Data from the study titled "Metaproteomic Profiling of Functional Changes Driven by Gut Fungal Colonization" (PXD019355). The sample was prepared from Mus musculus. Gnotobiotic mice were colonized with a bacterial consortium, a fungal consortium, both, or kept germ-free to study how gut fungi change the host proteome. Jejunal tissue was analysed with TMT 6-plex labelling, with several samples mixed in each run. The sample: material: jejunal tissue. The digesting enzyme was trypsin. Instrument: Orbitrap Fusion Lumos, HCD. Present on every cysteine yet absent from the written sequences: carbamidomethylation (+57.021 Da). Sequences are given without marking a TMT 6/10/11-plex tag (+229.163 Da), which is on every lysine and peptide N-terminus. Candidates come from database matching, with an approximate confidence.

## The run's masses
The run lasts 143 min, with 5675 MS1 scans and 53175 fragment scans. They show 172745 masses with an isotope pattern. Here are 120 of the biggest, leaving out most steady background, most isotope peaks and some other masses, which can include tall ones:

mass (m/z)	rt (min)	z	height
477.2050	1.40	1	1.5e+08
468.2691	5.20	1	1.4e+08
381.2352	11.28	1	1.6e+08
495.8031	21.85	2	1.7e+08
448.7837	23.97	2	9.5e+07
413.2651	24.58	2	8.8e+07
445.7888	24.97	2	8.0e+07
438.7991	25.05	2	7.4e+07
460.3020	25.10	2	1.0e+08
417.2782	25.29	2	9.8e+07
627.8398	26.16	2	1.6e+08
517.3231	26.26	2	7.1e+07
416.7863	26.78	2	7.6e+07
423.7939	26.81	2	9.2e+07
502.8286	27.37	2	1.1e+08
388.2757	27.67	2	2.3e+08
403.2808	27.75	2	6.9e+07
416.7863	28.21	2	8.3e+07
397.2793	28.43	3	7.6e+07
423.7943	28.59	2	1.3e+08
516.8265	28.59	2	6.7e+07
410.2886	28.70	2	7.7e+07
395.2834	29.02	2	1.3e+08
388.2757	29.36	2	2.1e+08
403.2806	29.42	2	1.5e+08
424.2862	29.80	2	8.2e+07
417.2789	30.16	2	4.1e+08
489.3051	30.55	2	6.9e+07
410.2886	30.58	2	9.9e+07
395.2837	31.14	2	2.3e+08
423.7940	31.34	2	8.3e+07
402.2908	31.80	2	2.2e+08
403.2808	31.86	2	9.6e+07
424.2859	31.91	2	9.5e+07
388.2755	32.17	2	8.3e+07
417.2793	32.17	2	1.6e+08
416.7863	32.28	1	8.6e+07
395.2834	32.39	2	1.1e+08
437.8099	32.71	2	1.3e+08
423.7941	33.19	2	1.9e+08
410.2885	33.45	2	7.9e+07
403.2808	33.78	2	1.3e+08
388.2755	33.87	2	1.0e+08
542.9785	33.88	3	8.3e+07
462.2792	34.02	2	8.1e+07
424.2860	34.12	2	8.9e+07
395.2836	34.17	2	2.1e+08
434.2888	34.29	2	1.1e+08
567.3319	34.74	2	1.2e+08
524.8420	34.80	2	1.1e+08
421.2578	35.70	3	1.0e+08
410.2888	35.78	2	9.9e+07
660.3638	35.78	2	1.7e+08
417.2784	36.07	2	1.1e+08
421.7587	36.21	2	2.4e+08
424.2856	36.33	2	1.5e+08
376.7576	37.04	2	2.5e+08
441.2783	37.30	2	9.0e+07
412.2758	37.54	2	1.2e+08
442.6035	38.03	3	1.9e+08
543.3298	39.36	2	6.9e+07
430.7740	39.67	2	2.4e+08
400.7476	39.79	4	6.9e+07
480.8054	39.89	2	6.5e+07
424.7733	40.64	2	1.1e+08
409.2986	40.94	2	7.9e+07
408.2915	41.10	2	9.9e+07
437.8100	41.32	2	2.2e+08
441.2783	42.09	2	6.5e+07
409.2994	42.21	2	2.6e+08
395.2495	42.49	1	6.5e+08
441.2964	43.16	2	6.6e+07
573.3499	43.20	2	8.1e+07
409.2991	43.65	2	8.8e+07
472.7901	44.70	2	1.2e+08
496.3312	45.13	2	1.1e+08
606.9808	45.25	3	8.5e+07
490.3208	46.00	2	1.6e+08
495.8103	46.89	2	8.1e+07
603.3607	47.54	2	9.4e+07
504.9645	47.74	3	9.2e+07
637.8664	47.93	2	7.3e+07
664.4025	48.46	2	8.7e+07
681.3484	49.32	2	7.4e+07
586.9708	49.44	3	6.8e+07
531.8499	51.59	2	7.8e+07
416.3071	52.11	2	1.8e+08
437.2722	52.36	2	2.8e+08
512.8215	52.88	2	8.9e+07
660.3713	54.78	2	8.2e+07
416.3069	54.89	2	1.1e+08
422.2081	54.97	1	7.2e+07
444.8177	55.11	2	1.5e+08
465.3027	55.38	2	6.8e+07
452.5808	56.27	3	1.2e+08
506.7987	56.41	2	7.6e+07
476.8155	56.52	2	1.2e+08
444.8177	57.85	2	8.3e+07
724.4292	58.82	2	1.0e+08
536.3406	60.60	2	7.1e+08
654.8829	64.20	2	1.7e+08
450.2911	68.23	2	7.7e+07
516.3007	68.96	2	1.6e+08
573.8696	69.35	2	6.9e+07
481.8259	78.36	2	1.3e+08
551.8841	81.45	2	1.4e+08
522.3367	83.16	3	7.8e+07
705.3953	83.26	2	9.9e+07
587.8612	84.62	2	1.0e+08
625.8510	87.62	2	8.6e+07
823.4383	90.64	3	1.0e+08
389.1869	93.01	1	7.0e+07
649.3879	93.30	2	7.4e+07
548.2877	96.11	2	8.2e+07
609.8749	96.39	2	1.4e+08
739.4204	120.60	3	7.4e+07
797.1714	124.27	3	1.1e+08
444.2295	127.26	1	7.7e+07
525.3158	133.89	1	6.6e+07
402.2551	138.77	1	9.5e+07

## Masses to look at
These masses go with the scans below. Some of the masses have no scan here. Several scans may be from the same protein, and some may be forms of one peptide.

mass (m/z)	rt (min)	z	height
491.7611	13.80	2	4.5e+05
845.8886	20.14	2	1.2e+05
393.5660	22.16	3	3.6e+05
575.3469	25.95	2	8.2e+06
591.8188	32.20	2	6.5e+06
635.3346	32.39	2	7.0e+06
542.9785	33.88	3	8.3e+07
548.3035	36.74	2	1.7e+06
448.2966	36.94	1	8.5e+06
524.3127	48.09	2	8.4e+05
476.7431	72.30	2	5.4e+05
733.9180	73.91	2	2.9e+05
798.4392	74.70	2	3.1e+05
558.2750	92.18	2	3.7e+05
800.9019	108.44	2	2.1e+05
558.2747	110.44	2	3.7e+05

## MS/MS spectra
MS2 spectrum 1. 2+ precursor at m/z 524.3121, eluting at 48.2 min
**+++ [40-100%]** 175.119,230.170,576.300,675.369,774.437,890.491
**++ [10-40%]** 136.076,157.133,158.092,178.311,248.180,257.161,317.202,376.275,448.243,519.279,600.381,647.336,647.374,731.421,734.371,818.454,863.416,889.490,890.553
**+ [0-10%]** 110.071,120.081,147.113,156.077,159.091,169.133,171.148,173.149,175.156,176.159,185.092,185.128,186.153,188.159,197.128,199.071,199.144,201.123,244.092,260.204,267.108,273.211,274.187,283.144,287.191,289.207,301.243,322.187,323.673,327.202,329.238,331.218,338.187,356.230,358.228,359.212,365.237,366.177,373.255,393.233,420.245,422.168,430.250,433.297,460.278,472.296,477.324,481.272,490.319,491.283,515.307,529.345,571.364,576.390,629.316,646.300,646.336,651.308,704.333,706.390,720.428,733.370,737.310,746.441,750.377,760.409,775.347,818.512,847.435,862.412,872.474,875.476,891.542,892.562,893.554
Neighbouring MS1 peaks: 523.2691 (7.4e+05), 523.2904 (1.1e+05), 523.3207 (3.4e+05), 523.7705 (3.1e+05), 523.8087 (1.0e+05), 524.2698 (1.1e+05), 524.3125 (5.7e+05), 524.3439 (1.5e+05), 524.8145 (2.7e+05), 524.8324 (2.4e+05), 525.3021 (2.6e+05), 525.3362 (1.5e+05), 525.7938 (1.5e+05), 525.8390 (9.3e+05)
Likeliest peptide: SMAGVVVR
P(correct): 0.99
Close rivals: none close
From: Heterogeneous nuclear ribonucleoprotein M (Hnrnpm, Q9D0E1)
Matched peaks: 158.092 = y1-NH3, 175.119 = y1, 230.170 = intact tag, 257.161 = y2-NH3, 274.187 = y2, 289.207 = a1, 317.202 = b1, 327.202 = int AGVV, 356.230 = y3-NH3, 373.255 = y3, 420.245 = a2, 448.243 = b2, 491.283 = a3, 515.307 = prec-H2O²⁺, 519.279 = b3, 529.345 = y5, 576.300 = b4, 600.381 = y6, 647.374 = a5, 675.369 = b5, 731.421 = y7, 746.441 = a6, 774.437 = b6

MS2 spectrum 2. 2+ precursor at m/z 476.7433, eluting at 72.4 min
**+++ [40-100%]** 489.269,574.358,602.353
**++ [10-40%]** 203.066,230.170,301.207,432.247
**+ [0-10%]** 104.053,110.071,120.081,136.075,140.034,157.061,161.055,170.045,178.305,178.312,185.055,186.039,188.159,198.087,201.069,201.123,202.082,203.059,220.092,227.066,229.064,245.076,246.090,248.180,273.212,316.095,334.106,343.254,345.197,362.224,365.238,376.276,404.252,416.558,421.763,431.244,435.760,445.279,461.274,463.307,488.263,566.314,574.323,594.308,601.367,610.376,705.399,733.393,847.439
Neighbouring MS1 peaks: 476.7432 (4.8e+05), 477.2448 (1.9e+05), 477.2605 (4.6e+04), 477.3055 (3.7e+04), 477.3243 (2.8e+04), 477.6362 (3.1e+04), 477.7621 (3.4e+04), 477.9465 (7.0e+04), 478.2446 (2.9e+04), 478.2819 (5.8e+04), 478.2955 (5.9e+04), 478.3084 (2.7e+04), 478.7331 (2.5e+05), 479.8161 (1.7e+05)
Likeliest peptide: AMGIMNS
P(correct): 0.99
Close rivals: none close
From: Histone H2B type 1-C/E/G (H2bc4, Q6ZWY9) (or a close relative)
Matched peaks: 104.053 = M immonium, 202.082 = y2-H2O, 203.066 = y2-NH3, 220.092 = y2, 230.170 = intact tag, 246.090 = int MN, 273.212 = a1, 301.207 = b1, 334.106 = y3-NH3, 404.252 = a2, 432.247 = b2, 461.274 = a3, 489.269 = b3, 574.358 = a4, 602.353 = b4, 705.399 = a5, 733.393 = b5, 847.439 = b6

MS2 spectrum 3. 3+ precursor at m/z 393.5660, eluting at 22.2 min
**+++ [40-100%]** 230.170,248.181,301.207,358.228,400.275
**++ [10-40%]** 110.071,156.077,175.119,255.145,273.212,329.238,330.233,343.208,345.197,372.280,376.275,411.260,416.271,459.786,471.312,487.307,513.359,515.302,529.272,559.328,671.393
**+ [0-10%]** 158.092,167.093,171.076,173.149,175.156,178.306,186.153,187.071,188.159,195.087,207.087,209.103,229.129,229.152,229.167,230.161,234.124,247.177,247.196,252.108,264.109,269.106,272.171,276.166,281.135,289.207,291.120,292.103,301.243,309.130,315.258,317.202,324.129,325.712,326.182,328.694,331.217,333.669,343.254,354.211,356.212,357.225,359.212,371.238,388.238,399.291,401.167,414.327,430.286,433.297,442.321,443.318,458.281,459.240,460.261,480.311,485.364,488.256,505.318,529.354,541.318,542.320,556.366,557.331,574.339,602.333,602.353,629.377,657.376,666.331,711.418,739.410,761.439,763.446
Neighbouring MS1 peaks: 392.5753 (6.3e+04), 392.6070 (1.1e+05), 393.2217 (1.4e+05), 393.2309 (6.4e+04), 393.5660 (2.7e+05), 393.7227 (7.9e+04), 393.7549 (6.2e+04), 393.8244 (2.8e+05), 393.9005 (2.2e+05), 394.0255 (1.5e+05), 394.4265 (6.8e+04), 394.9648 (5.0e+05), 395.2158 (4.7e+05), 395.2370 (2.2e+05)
Likeliest peptide: AVLHGEAPR
P(correct): 0.99
Close rivals: none close
From: Eukaryotic translation initiation factor 3 subunit B (Eif3b, Q8JZQ9)
Matched peaks: 110.071 = H immonium, 158.092 = y1-NH3, 175.119 = y1, 230.170 = intact tag, 255.145 = y2-NH3, 272.171 = y2, 273.212 = a1, 301.207 = b1, 324.129 = int HGE, 325.712 = b4²⁺, 326.182 = y3-NH3, 333.669 = y6²⁺, 343.208 = y3, 372.280 = a2, 400.275 = b2, 485.364 = a3, 513.359 = b3, 529.272 = y5, 666.331 = y6

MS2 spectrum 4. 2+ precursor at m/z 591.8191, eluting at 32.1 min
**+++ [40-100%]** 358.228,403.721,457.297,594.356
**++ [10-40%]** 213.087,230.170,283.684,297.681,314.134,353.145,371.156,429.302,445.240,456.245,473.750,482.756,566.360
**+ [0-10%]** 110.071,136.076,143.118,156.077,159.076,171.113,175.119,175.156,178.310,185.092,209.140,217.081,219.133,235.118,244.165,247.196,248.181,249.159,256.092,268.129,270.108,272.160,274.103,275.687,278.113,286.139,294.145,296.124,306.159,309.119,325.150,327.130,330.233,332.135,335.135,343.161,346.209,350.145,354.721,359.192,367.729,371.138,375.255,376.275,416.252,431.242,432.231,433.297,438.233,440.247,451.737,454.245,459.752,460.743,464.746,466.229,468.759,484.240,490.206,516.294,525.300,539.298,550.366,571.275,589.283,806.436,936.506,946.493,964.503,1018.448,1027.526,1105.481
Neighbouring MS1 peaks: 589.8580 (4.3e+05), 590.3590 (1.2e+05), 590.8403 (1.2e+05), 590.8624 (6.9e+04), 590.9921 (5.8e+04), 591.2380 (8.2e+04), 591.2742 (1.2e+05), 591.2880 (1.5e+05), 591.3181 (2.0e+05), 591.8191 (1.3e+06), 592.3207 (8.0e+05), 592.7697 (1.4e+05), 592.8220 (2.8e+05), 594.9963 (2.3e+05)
Likeliest peptide: QVHPDTGIS
P(correct): 0.99
Close rivals: none close
From: Histone H2B type 1-C/E/G (H2bc4, Q6ZWY9) (or a close relative)
Matched peaks: 110.071 = H immonium, 143.118 = int GI-CO, 159.076 = int TG, 171.113 = int GI, 185.092 = int PD-CO, 213.087 = int PD, 217.081 = int DT, 219.133 = y2, 230.170 = intact tag, 235.118 = int HP, 256.092 = int DTG-H2O, 272.160 = int TGI, 274.103 = int DTG, 296.124 = int PDT-H2O, 314.134 = int PDT, 330.233 = a1, 346.209 = b4²⁺, 350.145 = int HPD, 358.228 = b1, 359.192 = y4-H2O, 371.156 = int PDTG, 403.721 = b5²⁺, 429.302 = a2, 445.240 = b6-H2O²⁺, 454.245 = b6²⁺, 457.297 = b2, 473.750 = b7-H2O²⁺, 482.756 = b7²⁺, 484.240 = int PDTGI, 539.298 = b8²⁺, 566.360 = a3, 571.275 = y6-H2O, 589.283 = y6, 594.356 = b3, 806.436 = b5, 936.506 = a7, 946.493 = b7-H2O, 964.503 = b7

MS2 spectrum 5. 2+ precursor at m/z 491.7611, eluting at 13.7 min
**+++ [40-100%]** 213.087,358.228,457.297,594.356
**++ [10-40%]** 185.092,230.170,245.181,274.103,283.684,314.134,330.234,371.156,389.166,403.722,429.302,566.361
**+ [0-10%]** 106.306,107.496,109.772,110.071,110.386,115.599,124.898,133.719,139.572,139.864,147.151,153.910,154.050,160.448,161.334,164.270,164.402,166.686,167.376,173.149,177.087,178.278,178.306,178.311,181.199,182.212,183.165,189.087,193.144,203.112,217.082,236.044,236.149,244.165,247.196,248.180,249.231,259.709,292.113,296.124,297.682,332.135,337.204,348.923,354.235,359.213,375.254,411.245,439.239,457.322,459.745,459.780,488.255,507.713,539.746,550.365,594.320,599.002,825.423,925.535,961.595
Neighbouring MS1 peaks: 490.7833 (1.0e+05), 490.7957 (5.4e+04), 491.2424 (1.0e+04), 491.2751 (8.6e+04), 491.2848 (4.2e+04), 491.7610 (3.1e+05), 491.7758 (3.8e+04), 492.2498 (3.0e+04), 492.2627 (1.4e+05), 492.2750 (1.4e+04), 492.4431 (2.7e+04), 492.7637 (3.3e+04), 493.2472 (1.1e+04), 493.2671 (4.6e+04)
Compared with scan 4, the neutral mass is about 200.12 Da lighter. Recurring here: scan 4's b1, b2, b3 and b5²⁺. Moved by the same mass: that scan's y6 to 389.166 (y4 here).
Likeliest peptide: QVHPDTG
P(correct): 0.90
Close rivals: none close
From: Histone H2B type 1-C/E/G (H2bc4, Q6ZWY9) (or a close relative)
Matched peaks: 110.071 = H immonium, 177.087 = y2, 185.092 = int PD-CO, 189.087 = int DT-CO, 213.087 = int PD, 217.082 = int DT, 230.170 = intact tag, 274.103 = y3-H2O, 292.113 = y3, 296.124 = int PDT-H2O, 314.134 = int PDT, 330.234 = a1, 337.204 = b4-H2O²⁺, 358.228 = b1, 371.156 = y4-H2O, 389.166 = y4, 403.722 = b5²⁺, 429.302 = a2, 457.297 = b2, 566.361 = a3, 594.356 = b3

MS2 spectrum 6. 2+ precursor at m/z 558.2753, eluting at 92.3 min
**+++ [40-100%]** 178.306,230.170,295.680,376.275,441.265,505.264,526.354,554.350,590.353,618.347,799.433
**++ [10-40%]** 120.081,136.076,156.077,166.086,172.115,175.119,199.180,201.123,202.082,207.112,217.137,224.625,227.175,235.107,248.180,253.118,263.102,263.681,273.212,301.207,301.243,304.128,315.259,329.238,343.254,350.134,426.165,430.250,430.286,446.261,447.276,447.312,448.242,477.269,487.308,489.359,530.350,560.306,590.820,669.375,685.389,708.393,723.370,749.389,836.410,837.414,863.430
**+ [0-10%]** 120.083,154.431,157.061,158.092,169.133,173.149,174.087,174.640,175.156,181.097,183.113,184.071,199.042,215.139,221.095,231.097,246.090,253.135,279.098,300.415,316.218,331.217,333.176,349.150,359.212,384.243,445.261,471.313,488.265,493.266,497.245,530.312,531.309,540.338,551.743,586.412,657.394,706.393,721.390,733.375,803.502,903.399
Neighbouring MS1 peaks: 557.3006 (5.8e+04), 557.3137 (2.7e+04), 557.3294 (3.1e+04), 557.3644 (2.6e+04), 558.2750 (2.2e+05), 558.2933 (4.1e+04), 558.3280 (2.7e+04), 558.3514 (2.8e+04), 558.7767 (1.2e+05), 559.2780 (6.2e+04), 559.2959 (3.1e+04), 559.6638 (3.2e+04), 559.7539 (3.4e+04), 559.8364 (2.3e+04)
Likeliest peptide: AM[Oxidation]GIMNSF
P(correct): 0.99
Close rivals: none close
From: Histone H2B type 1-C/E/G (H2bc4, Q6ZWY9) (or a close relative)
Matched peaks: 120.081 = F immonium, 166.086 = y1, 230.170 = intact tag, 235.107 = y2-H2O, 253.118 = y2, 273.212 = a1, 301.207 = b1, 349.150 = y3-H2O, 350.134 = y3-NH3, 384.243 = b2-CH4SO, 441.265 = b3-CH4SO, 448.242 = b2, 477.269 = a3, 505.264 = b3, 554.350 = b4-CH4SO, 590.353 = a4, 618.347 = b4, 685.389 = b5-CH4SO, 721.390 = a5, 749.389 = b5, 799.433 = b6-CH4SO, 863.430 = b6

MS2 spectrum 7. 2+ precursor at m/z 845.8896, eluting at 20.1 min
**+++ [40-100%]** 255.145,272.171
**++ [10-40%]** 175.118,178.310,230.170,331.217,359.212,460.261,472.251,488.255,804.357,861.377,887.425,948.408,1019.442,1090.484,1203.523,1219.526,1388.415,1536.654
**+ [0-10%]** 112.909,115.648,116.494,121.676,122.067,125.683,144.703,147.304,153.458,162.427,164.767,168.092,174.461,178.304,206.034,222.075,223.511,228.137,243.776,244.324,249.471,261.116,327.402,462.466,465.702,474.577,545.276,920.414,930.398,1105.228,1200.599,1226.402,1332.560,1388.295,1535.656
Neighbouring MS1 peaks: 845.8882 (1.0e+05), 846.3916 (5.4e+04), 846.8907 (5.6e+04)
Likeliest peptide: EEGGSDGSAAEAEPR
P(correct): 0.99
Close rivals: none close
From: Eukaryotic translation initiation factor 3 subunit B (Eif3b, Q8JZQ9)
Matched peaks: 175.118 = y1, 230.170 = intact tag, 255.145 = y2-NH3, 272.171 = y2, 331.217 = a1, 359.212 = b1, 460.261 = a2, 472.251 = y4, 488.255 = b2, 545.276 = b3, 804.357 = b6, 861.377 = b7, 887.425 = y9, 920.414 = a8, 930.398 = b8-H2O, 948.408 = b8, 1019.442 = b9, 1090.484 = b10, 1203.523 = y13, 1219.526 = b11, 1332.560 = y14

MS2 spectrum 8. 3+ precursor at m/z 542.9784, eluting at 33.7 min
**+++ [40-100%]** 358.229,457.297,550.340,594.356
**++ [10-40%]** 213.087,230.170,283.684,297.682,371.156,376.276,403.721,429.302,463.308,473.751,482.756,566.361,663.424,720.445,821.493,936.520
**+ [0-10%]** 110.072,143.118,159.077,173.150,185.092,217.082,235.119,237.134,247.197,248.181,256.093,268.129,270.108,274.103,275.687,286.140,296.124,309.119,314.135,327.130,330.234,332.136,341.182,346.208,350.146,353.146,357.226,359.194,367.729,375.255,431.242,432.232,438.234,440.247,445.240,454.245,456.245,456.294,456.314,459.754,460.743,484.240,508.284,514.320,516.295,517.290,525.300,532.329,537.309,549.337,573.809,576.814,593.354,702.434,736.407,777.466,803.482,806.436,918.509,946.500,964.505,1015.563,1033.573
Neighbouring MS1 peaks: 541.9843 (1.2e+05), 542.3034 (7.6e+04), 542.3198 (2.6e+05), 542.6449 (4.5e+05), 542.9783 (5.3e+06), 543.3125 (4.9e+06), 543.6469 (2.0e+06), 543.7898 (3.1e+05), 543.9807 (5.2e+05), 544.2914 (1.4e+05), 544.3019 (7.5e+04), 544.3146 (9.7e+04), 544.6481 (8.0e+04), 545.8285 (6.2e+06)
Against scan 4, this peptide measures about 444.29 Da heavier. The peaks in common include that scan's b2, b3, b4²⁺, b5, b5²⁺, b6²⁺, b7 and b7²⁺. Moved by the same mass: scan 4's y2 to 663.424 (y4 here), y6 to 1033.573 (y8 here).
Likeliest peptide: QVHPDTGISSK
P(correct): 0.99
Close rivals: none close
From: Histone H2B type 1-C/E/G (H2bc4, Q6ZWY9) (or a close relative)
Matched peaks: 110.072 = H immonium, 159.077 = int TG, 185.092 = int PD-CO, 213.087 = int PD, 217.082 = int DT, 230.170 = intact tag, 235.119 = int HP, 237.134 = int VH, 256.093 = int DTG-H2O, 274.103 = int DTG, 296.124 = int PDT-H2O, 297.682 = b3²⁺, 314.135 = int PDT, 330.234 = a1, 346.208 = b4²⁺, 350.146 = int HPD, 358.229 = b1, 359.194 = int TGIS, 371.156 = int PDTG, 376.276 = y1, 403.721 = b5²⁺, 429.302 = a2, 445.240 = b6-H2O²⁺, 454.245 = b6²⁺, 457.297 = b2, 459.754 = y7-H2O²⁺, 463.308 = y2, 473.751 = b7-H2O²⁺, 482.756 = b7²⁺, 484.240 = int PDTGI, 508.284 = y8-H2O²⁺, 517.290 = y8²⁺, 532.329 = y3-H2O, 550.340 = y3, 566.361 = a3, 573.809 = b9-H2O²⁺, 576.814 = y9-H2O²⁺, 594.356 = b3, 663.424 = y4, 702.434 = y5-H2O, 720.445 = y5, 803.482 = y6-H2O, 806.436 = b5, 821.493 = y6, 918.509 = y7-H2O, 936.520 = y7, 946.500 = b7-H2O, 964.505 = b7, 1015.563 = y8-H2O, 1033.573 = y8

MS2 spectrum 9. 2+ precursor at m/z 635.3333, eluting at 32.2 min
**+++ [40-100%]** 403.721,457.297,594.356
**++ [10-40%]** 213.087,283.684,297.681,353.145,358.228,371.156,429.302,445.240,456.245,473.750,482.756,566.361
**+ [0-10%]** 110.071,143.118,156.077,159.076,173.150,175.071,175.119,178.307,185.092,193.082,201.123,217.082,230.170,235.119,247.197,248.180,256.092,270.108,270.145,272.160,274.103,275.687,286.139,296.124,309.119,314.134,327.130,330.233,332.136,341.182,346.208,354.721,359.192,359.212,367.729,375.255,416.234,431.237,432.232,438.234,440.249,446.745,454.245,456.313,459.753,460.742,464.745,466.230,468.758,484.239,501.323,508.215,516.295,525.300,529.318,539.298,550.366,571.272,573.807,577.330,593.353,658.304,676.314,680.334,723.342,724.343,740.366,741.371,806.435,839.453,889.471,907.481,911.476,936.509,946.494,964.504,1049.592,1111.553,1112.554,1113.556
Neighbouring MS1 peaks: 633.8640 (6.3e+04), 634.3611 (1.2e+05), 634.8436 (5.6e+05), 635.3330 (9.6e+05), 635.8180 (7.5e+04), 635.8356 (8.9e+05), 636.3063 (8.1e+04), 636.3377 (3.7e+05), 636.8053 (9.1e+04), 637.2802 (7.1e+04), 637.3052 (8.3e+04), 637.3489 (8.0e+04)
Relative to scan 4, this peptide measures about 87.03 Da heavier. Recurring here: that scan's b2, b3, b5, b5²⁺, b6²⁺, b7, b7²⁺ and b8²⁺. Shifted by that mass: scan 4's y6 to 676.314 (y7 here).
Likeliest peptide: QVHPDTGISS
P(correct): 0.98
Close rivals: none close
From: Histone H2B type 1-C/E/G (H2bc4, Q6ZWY9) (or a close relative)
Matched peaks: 110.071 = H immonium, 159.076 = int TG, 175.071 = y2-H2O, 185.092 = int PD-CO, 193.082 = y2, 201.123 = int IS, 213.087 = int PD, 217.082 = int DT, 230.170 = intact tag, 235.119 = int HP, 256.092 = int DTG-H2O, 272.160 = int TGI, 274.103 = int DTG, 296.124 = int PDT-H2O, 314.134 = int PDT, 330.233 = a1, 358.228 = b1, 359.192 = int TGIS, 371.156 = int PDTG, 403.721 = b5²⁺, 429.302 = a2, 445.240 = b6-H2O²⁺, 454.245 = b6²⁺, 457.297 = b2, 473.750 = b7-H2O²⁺, 482.756 = b7²⁺, 484.239 = int PDTGI, 539.298 = b8²⁺, 566.361 = a3, 571.272 = int PDTGIS, 573.807 = b9-H2O²⁺, 577.330 = b3-NH3, 594.356 = b3, 658.304 = y7-H2O, 676.314 = y7, 806.435 = b5, 889.471 = b6-H2O, 907.481 = b6, 936.509 = a7, 946.494 = b7-H2O, 964.504 = b7

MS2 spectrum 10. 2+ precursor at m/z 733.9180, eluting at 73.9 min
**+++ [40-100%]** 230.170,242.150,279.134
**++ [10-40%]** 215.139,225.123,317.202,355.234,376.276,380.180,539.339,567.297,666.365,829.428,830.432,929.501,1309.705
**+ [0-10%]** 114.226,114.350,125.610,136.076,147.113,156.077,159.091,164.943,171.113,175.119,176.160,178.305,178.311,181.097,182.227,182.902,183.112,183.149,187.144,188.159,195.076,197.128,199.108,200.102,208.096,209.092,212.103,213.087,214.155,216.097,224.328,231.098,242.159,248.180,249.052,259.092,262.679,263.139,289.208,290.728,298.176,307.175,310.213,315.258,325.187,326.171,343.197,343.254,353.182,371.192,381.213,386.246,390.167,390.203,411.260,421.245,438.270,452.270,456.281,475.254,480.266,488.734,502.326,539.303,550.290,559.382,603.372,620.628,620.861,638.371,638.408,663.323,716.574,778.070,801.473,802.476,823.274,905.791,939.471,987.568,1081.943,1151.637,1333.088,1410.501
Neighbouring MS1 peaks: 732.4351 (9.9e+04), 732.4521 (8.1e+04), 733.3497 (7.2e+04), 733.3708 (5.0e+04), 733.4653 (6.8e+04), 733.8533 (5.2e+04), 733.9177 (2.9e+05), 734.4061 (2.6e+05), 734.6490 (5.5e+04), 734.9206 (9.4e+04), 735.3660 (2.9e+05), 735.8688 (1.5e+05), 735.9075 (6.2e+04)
Likeliest peptide: SYSVYVYK
P(correct): 0.99
Close rivals: none close
From: Histone H2B type 1-C/E/G (H2bc4, Q6ZWY9) (or a close relative)
Matched peaks: 136.076 = Y immonium, 230.170 = intact tag, 289.208 = a1, 317.202 = b1, 376.276 = y1, 452.270 = a2, 480.266 = b2, 539.303 = a3, 539.339 = y2, 567.297 = b3, 638.371 = a4, 638.408 = y3, 666.365 = b4, 801.473 = y4, 802.476 = y4+i, 829.428 = b5, 987.568 = y6

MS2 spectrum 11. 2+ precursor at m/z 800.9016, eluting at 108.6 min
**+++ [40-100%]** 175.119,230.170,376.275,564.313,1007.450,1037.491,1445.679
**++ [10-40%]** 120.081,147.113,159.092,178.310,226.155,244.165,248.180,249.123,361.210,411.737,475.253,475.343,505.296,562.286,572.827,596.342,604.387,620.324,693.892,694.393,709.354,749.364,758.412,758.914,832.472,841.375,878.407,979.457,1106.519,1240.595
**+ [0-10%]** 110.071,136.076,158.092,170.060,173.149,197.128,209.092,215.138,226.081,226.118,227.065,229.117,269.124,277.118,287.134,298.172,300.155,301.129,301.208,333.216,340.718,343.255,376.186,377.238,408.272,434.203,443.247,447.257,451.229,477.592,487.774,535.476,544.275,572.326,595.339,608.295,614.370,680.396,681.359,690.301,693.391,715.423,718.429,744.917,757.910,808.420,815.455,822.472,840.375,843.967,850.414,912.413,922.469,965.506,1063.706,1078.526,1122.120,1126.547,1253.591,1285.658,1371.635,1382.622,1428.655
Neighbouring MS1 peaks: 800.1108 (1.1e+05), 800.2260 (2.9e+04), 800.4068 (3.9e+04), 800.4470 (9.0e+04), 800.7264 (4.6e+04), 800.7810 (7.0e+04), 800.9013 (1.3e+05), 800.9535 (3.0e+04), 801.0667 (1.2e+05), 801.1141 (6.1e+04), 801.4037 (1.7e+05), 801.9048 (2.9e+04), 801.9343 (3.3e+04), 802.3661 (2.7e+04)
Likeliest peptide: MNSFVNDIFER
P(correct): 0.99
Close rivals: none close
From: Histone H2B type 1-C/E/G (H2bc4, Q6ZWY9) (or a close relative)
Matched peaks: 120.081 = F immonium, 158.092 = y1-NH3, 175.119 = y1, 230.170 = intact tag, 287.134 = y2-NH3, 333.216 = a1, 361.210 = b1, 376.186 = int DIF, 434.203 = y3-NH3, 447.257 = a2, 451.229 = y3, 475.253 = b2, 544.275 = b3-H2O, 562.286 = b3, 564.313 = y4, 681.359 = a4, 709.354 = b4, 808.420 = b5, 922.469 = b6, 1037.491 = b7, 1126.547 = y9, 1240.595 = y10

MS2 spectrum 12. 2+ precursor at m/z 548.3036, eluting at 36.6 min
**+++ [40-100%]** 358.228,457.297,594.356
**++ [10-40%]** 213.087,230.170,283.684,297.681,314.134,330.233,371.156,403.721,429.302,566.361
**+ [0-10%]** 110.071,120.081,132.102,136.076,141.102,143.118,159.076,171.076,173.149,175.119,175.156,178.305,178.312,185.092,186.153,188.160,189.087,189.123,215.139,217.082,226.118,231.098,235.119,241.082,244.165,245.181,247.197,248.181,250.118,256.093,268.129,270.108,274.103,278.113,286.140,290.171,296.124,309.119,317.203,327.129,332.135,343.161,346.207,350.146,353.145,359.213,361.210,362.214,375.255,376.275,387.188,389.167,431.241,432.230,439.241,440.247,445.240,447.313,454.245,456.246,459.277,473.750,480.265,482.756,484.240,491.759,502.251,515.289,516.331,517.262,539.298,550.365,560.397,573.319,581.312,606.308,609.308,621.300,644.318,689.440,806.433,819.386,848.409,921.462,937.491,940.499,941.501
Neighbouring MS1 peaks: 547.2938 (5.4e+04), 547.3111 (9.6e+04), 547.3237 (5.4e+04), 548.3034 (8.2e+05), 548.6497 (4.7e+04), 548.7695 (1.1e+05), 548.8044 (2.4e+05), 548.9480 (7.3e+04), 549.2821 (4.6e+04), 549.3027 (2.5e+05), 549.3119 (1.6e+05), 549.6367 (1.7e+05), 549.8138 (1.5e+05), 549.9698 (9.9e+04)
Relative to scan 4, the neutral mass is about 87.03 Da lighter. Shared peaks include that scan's b1, b2, b3, b4²⁺, b5, b5²⁺, b6²⁺ and b7²⁺. Shifted by that mass: scan 4's y2 to 132.102 (y1 here), y6 to 502.251 (y5 here).
Likeliest peptide: QVHPDTGI
P(correct): 0.99
Close rivals: none close
From: Histone H2B type 1-C/E/G (H2bc4, Q6ZWY9) (or a close relative)
Matched peaks: 110.071 = H immonium, 132.102 = y1, 159.076 = int TG, 185.092 = int PD-CO, 189.087 = int DT-CO, 189.123 = y2, 213.087 = int PD, 217.082 = int DT, 230.170 = intact tag, 235.119 = int HP, 256.093 = int DTG-H2O, 274.103 = int DTG, 290.171 = y3, 296.124 = int PDT-H2O, 314.134 = int PDT, 330.233 = a1, 346.207 = b4²⁺, 350.146 = int HPD, 358.228 = b1, 371.156 = int PDTG, 387.188 = y4-H2O, 403.721 = b5²⁺, 429.302 = a2, 445.240 = b6-H2O²⁺, 454.245 = b6²⁺, 457.297 = b2, 473.750 = b7-H2O²⁺, 482.756 = b7²⁺, 484.240 = y5-H2O, 502.251 = y5, 539.298 = prec-H2O²⁺, 566.361 = a3, 594.356 = b3, 621.300 = y6-H2O, 806.433 = b5

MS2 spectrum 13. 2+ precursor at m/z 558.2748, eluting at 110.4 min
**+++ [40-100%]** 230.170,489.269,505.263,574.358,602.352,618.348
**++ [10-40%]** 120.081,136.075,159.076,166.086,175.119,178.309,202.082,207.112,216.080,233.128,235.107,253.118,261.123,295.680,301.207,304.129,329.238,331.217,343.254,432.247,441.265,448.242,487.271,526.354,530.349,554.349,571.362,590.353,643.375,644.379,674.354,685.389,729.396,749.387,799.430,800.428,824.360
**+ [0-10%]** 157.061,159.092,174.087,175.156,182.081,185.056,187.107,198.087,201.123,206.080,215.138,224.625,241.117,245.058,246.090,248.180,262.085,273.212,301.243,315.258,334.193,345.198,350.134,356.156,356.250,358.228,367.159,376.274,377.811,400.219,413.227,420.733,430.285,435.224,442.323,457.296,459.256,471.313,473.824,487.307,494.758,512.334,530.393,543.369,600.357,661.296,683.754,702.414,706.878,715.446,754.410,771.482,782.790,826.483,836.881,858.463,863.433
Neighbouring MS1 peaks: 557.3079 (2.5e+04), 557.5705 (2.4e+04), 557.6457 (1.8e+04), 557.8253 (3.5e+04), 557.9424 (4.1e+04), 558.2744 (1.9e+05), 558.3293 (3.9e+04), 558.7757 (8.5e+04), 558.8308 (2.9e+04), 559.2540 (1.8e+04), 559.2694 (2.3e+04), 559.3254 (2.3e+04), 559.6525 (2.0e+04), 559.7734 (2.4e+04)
Same precursor as scan 6, but 18 min later. Shared peaks include scan 6's b1, b2, b3, b4, b5, b6, y1 and y2.
Likeliest peptide: AM[Oxidation]GIMNSF
P(correct): 0.60
Close rivals: AMGIM[Oxidation]NSF, probability 0.35
The site of the modification is ambiguous.
From: Histone H2B type 1-C/E/G (H2bc4, Q6ZWY9) (or a close relative)
Matched peaks, taking the likeliest candidate: 120.081 = F immonium, 166.086 = y1, 230.170 = intact tag, 235.107 = y2-H2O, 253.118 = y2, 273.212 = a1, 301.207 = b1, 350.134 = y3-NH3, 367.159 = y3, 441.265 = b3-CH4SO, 448.242 = b2, 505.263 = b3, 554.349 = b4-CH4SO, 590.353 = a4, 618.348 = b4, 685.389 = b5-CH4SO, 749.387 = b5, 799.430 = b6-CH4SO, 800.428 = b6-CH4SO+i, 863.433 = b6

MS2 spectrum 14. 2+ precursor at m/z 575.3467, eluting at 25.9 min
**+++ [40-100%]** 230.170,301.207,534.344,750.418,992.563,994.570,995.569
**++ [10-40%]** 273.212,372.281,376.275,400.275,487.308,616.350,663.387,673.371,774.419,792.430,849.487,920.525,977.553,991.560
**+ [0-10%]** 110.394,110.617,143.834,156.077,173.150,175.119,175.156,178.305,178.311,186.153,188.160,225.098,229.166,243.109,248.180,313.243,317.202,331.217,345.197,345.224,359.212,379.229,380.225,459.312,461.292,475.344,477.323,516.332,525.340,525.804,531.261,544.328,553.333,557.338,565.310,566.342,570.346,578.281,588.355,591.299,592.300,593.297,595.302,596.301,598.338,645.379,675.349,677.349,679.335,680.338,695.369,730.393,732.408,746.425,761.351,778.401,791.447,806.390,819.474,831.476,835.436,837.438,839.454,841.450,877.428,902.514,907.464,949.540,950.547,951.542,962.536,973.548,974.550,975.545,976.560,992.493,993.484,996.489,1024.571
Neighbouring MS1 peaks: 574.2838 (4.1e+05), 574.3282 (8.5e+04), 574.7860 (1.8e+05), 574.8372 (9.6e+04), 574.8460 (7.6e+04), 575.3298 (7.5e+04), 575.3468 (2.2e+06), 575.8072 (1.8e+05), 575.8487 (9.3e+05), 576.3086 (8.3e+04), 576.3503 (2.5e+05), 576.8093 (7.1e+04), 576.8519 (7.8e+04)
Likeliest peptide: AVSEGTK
P(correct): 0.99
Close rivals: none close
From: Histone H2B type 1-C/E/G (H2bc4, Q6ZWY9) (or a close relative)
Matched peaks: 230.170 = intact tag, 273.212 = a1, 301.207 = b1, 372.281 = a2, 376.275 = y1, 400.275 = b2, 459.312 = a3, 477.323 = y2, 487.308 = b3, 516.332 = y3-H2O, 534.344 = y3, 566.342 = prec-H2O²⁺, 588.355 = a4, 598.338 = b4-H2O, 616.350 = b4, 645.379 = y4-H2O, 663.387 = y4, 673.371 = b5, 732.408 = y5-H2O, 746.425 = a6, 750.418 = y5, 774.419 = b6, 831.476 = y6-H2O, 849.487 = y6

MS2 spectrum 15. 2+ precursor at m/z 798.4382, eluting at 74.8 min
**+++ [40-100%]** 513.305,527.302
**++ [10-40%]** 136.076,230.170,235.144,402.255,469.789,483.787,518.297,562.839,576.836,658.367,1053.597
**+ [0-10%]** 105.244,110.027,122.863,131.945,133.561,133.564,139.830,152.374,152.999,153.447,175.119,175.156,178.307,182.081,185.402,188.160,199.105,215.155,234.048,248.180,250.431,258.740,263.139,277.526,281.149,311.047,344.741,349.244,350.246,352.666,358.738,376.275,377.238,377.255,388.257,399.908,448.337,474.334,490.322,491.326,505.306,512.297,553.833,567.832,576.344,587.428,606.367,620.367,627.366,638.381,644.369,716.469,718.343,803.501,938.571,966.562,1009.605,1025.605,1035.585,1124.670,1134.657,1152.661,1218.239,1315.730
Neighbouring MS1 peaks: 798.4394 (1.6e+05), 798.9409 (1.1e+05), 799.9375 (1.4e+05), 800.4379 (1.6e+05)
Likeliest peptide: KESYSVYVY
P(correct): 0.99
Close rivals: none close
From: Histone H2B type 1-C/E/G (H2bc4, Q6ZWY9) (or a close relative)
Matched peaks: 136.076 = Y immonium, 182.081 = y1, 230.170 = intact tag, 263.139 = y2-H2O, 281.149 = y2, 483.787 = b4²⁺, 518.297 = b5-H2O²⁺, 527.302 = b5²⁺, 567.832 = b6-H2O²⁺, 576.836 = b6²⁺, 587.428 = b1, 658.367 = b7²⁺, 716.469 = b2, 803.501 = b3, 938.571 = a4, 966.562 = b4, 1025.605 = a5, 1035.585 = b5-H2O, 1053.597 = b5, 1124.670 = a6, 1134.657 = b6-H2O, 1152.661 = b6, 1315.730 = b7

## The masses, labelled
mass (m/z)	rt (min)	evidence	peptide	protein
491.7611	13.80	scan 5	QVHPDTG	H2bc4 (or a close relative)
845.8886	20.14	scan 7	EEGGSDGSAAEAEPR	Eif3b
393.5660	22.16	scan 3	AVLHGEAPR	Eif3b
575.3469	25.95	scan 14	AVSEGTK	H2bc4 (or a close relative)
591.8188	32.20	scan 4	QVHPDTGIS	H2bc4 (or a close relative)
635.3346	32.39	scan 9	QVHPDTGISS	H2bc4 (or a close relative)
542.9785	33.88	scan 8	QVHPDTGISSK	H2bc4 (or a close relative)
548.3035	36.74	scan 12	QVHPDTGI	H2bc4 (or a close relative)
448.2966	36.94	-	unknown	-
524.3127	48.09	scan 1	SMAGVVVR	Hnrnpm
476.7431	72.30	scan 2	AMGIMNS	H2bc4 (or a close relative)
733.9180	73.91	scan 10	SYSVYVYK	H2bc4 (or a close relative)
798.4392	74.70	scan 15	KESYSVYVY	H2bc4 (or a close relative)
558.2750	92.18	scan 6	AM[Oxidation]GIMNSF	H2bc4 (or a close relative)
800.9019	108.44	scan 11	MNSFVNDIFER	H2bc4 (or a close relative)
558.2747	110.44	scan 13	AM[Oxidation]GIMNSF (site uncertain)	H2bc4 (or a close relative)

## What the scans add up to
- Scans 2, 4, 5, 6, 8, 9, 10, 11, 12, 13, 14 and 15: 11 peptides of Histone H2B type 1-C/E/G (H2bc4, Q6ZWY9). These scans cover residues 35-44, 48-73 and 111-117 of its 126 residues. Each could also come from a close relative.
- Scans 3 and 7: 2 peptides of Eukaryotic translation initiation factor 3 subunit B (Eif3b, Q8JZQ9). These scans cover residues 116-130 and 567-575 of its 803 residues.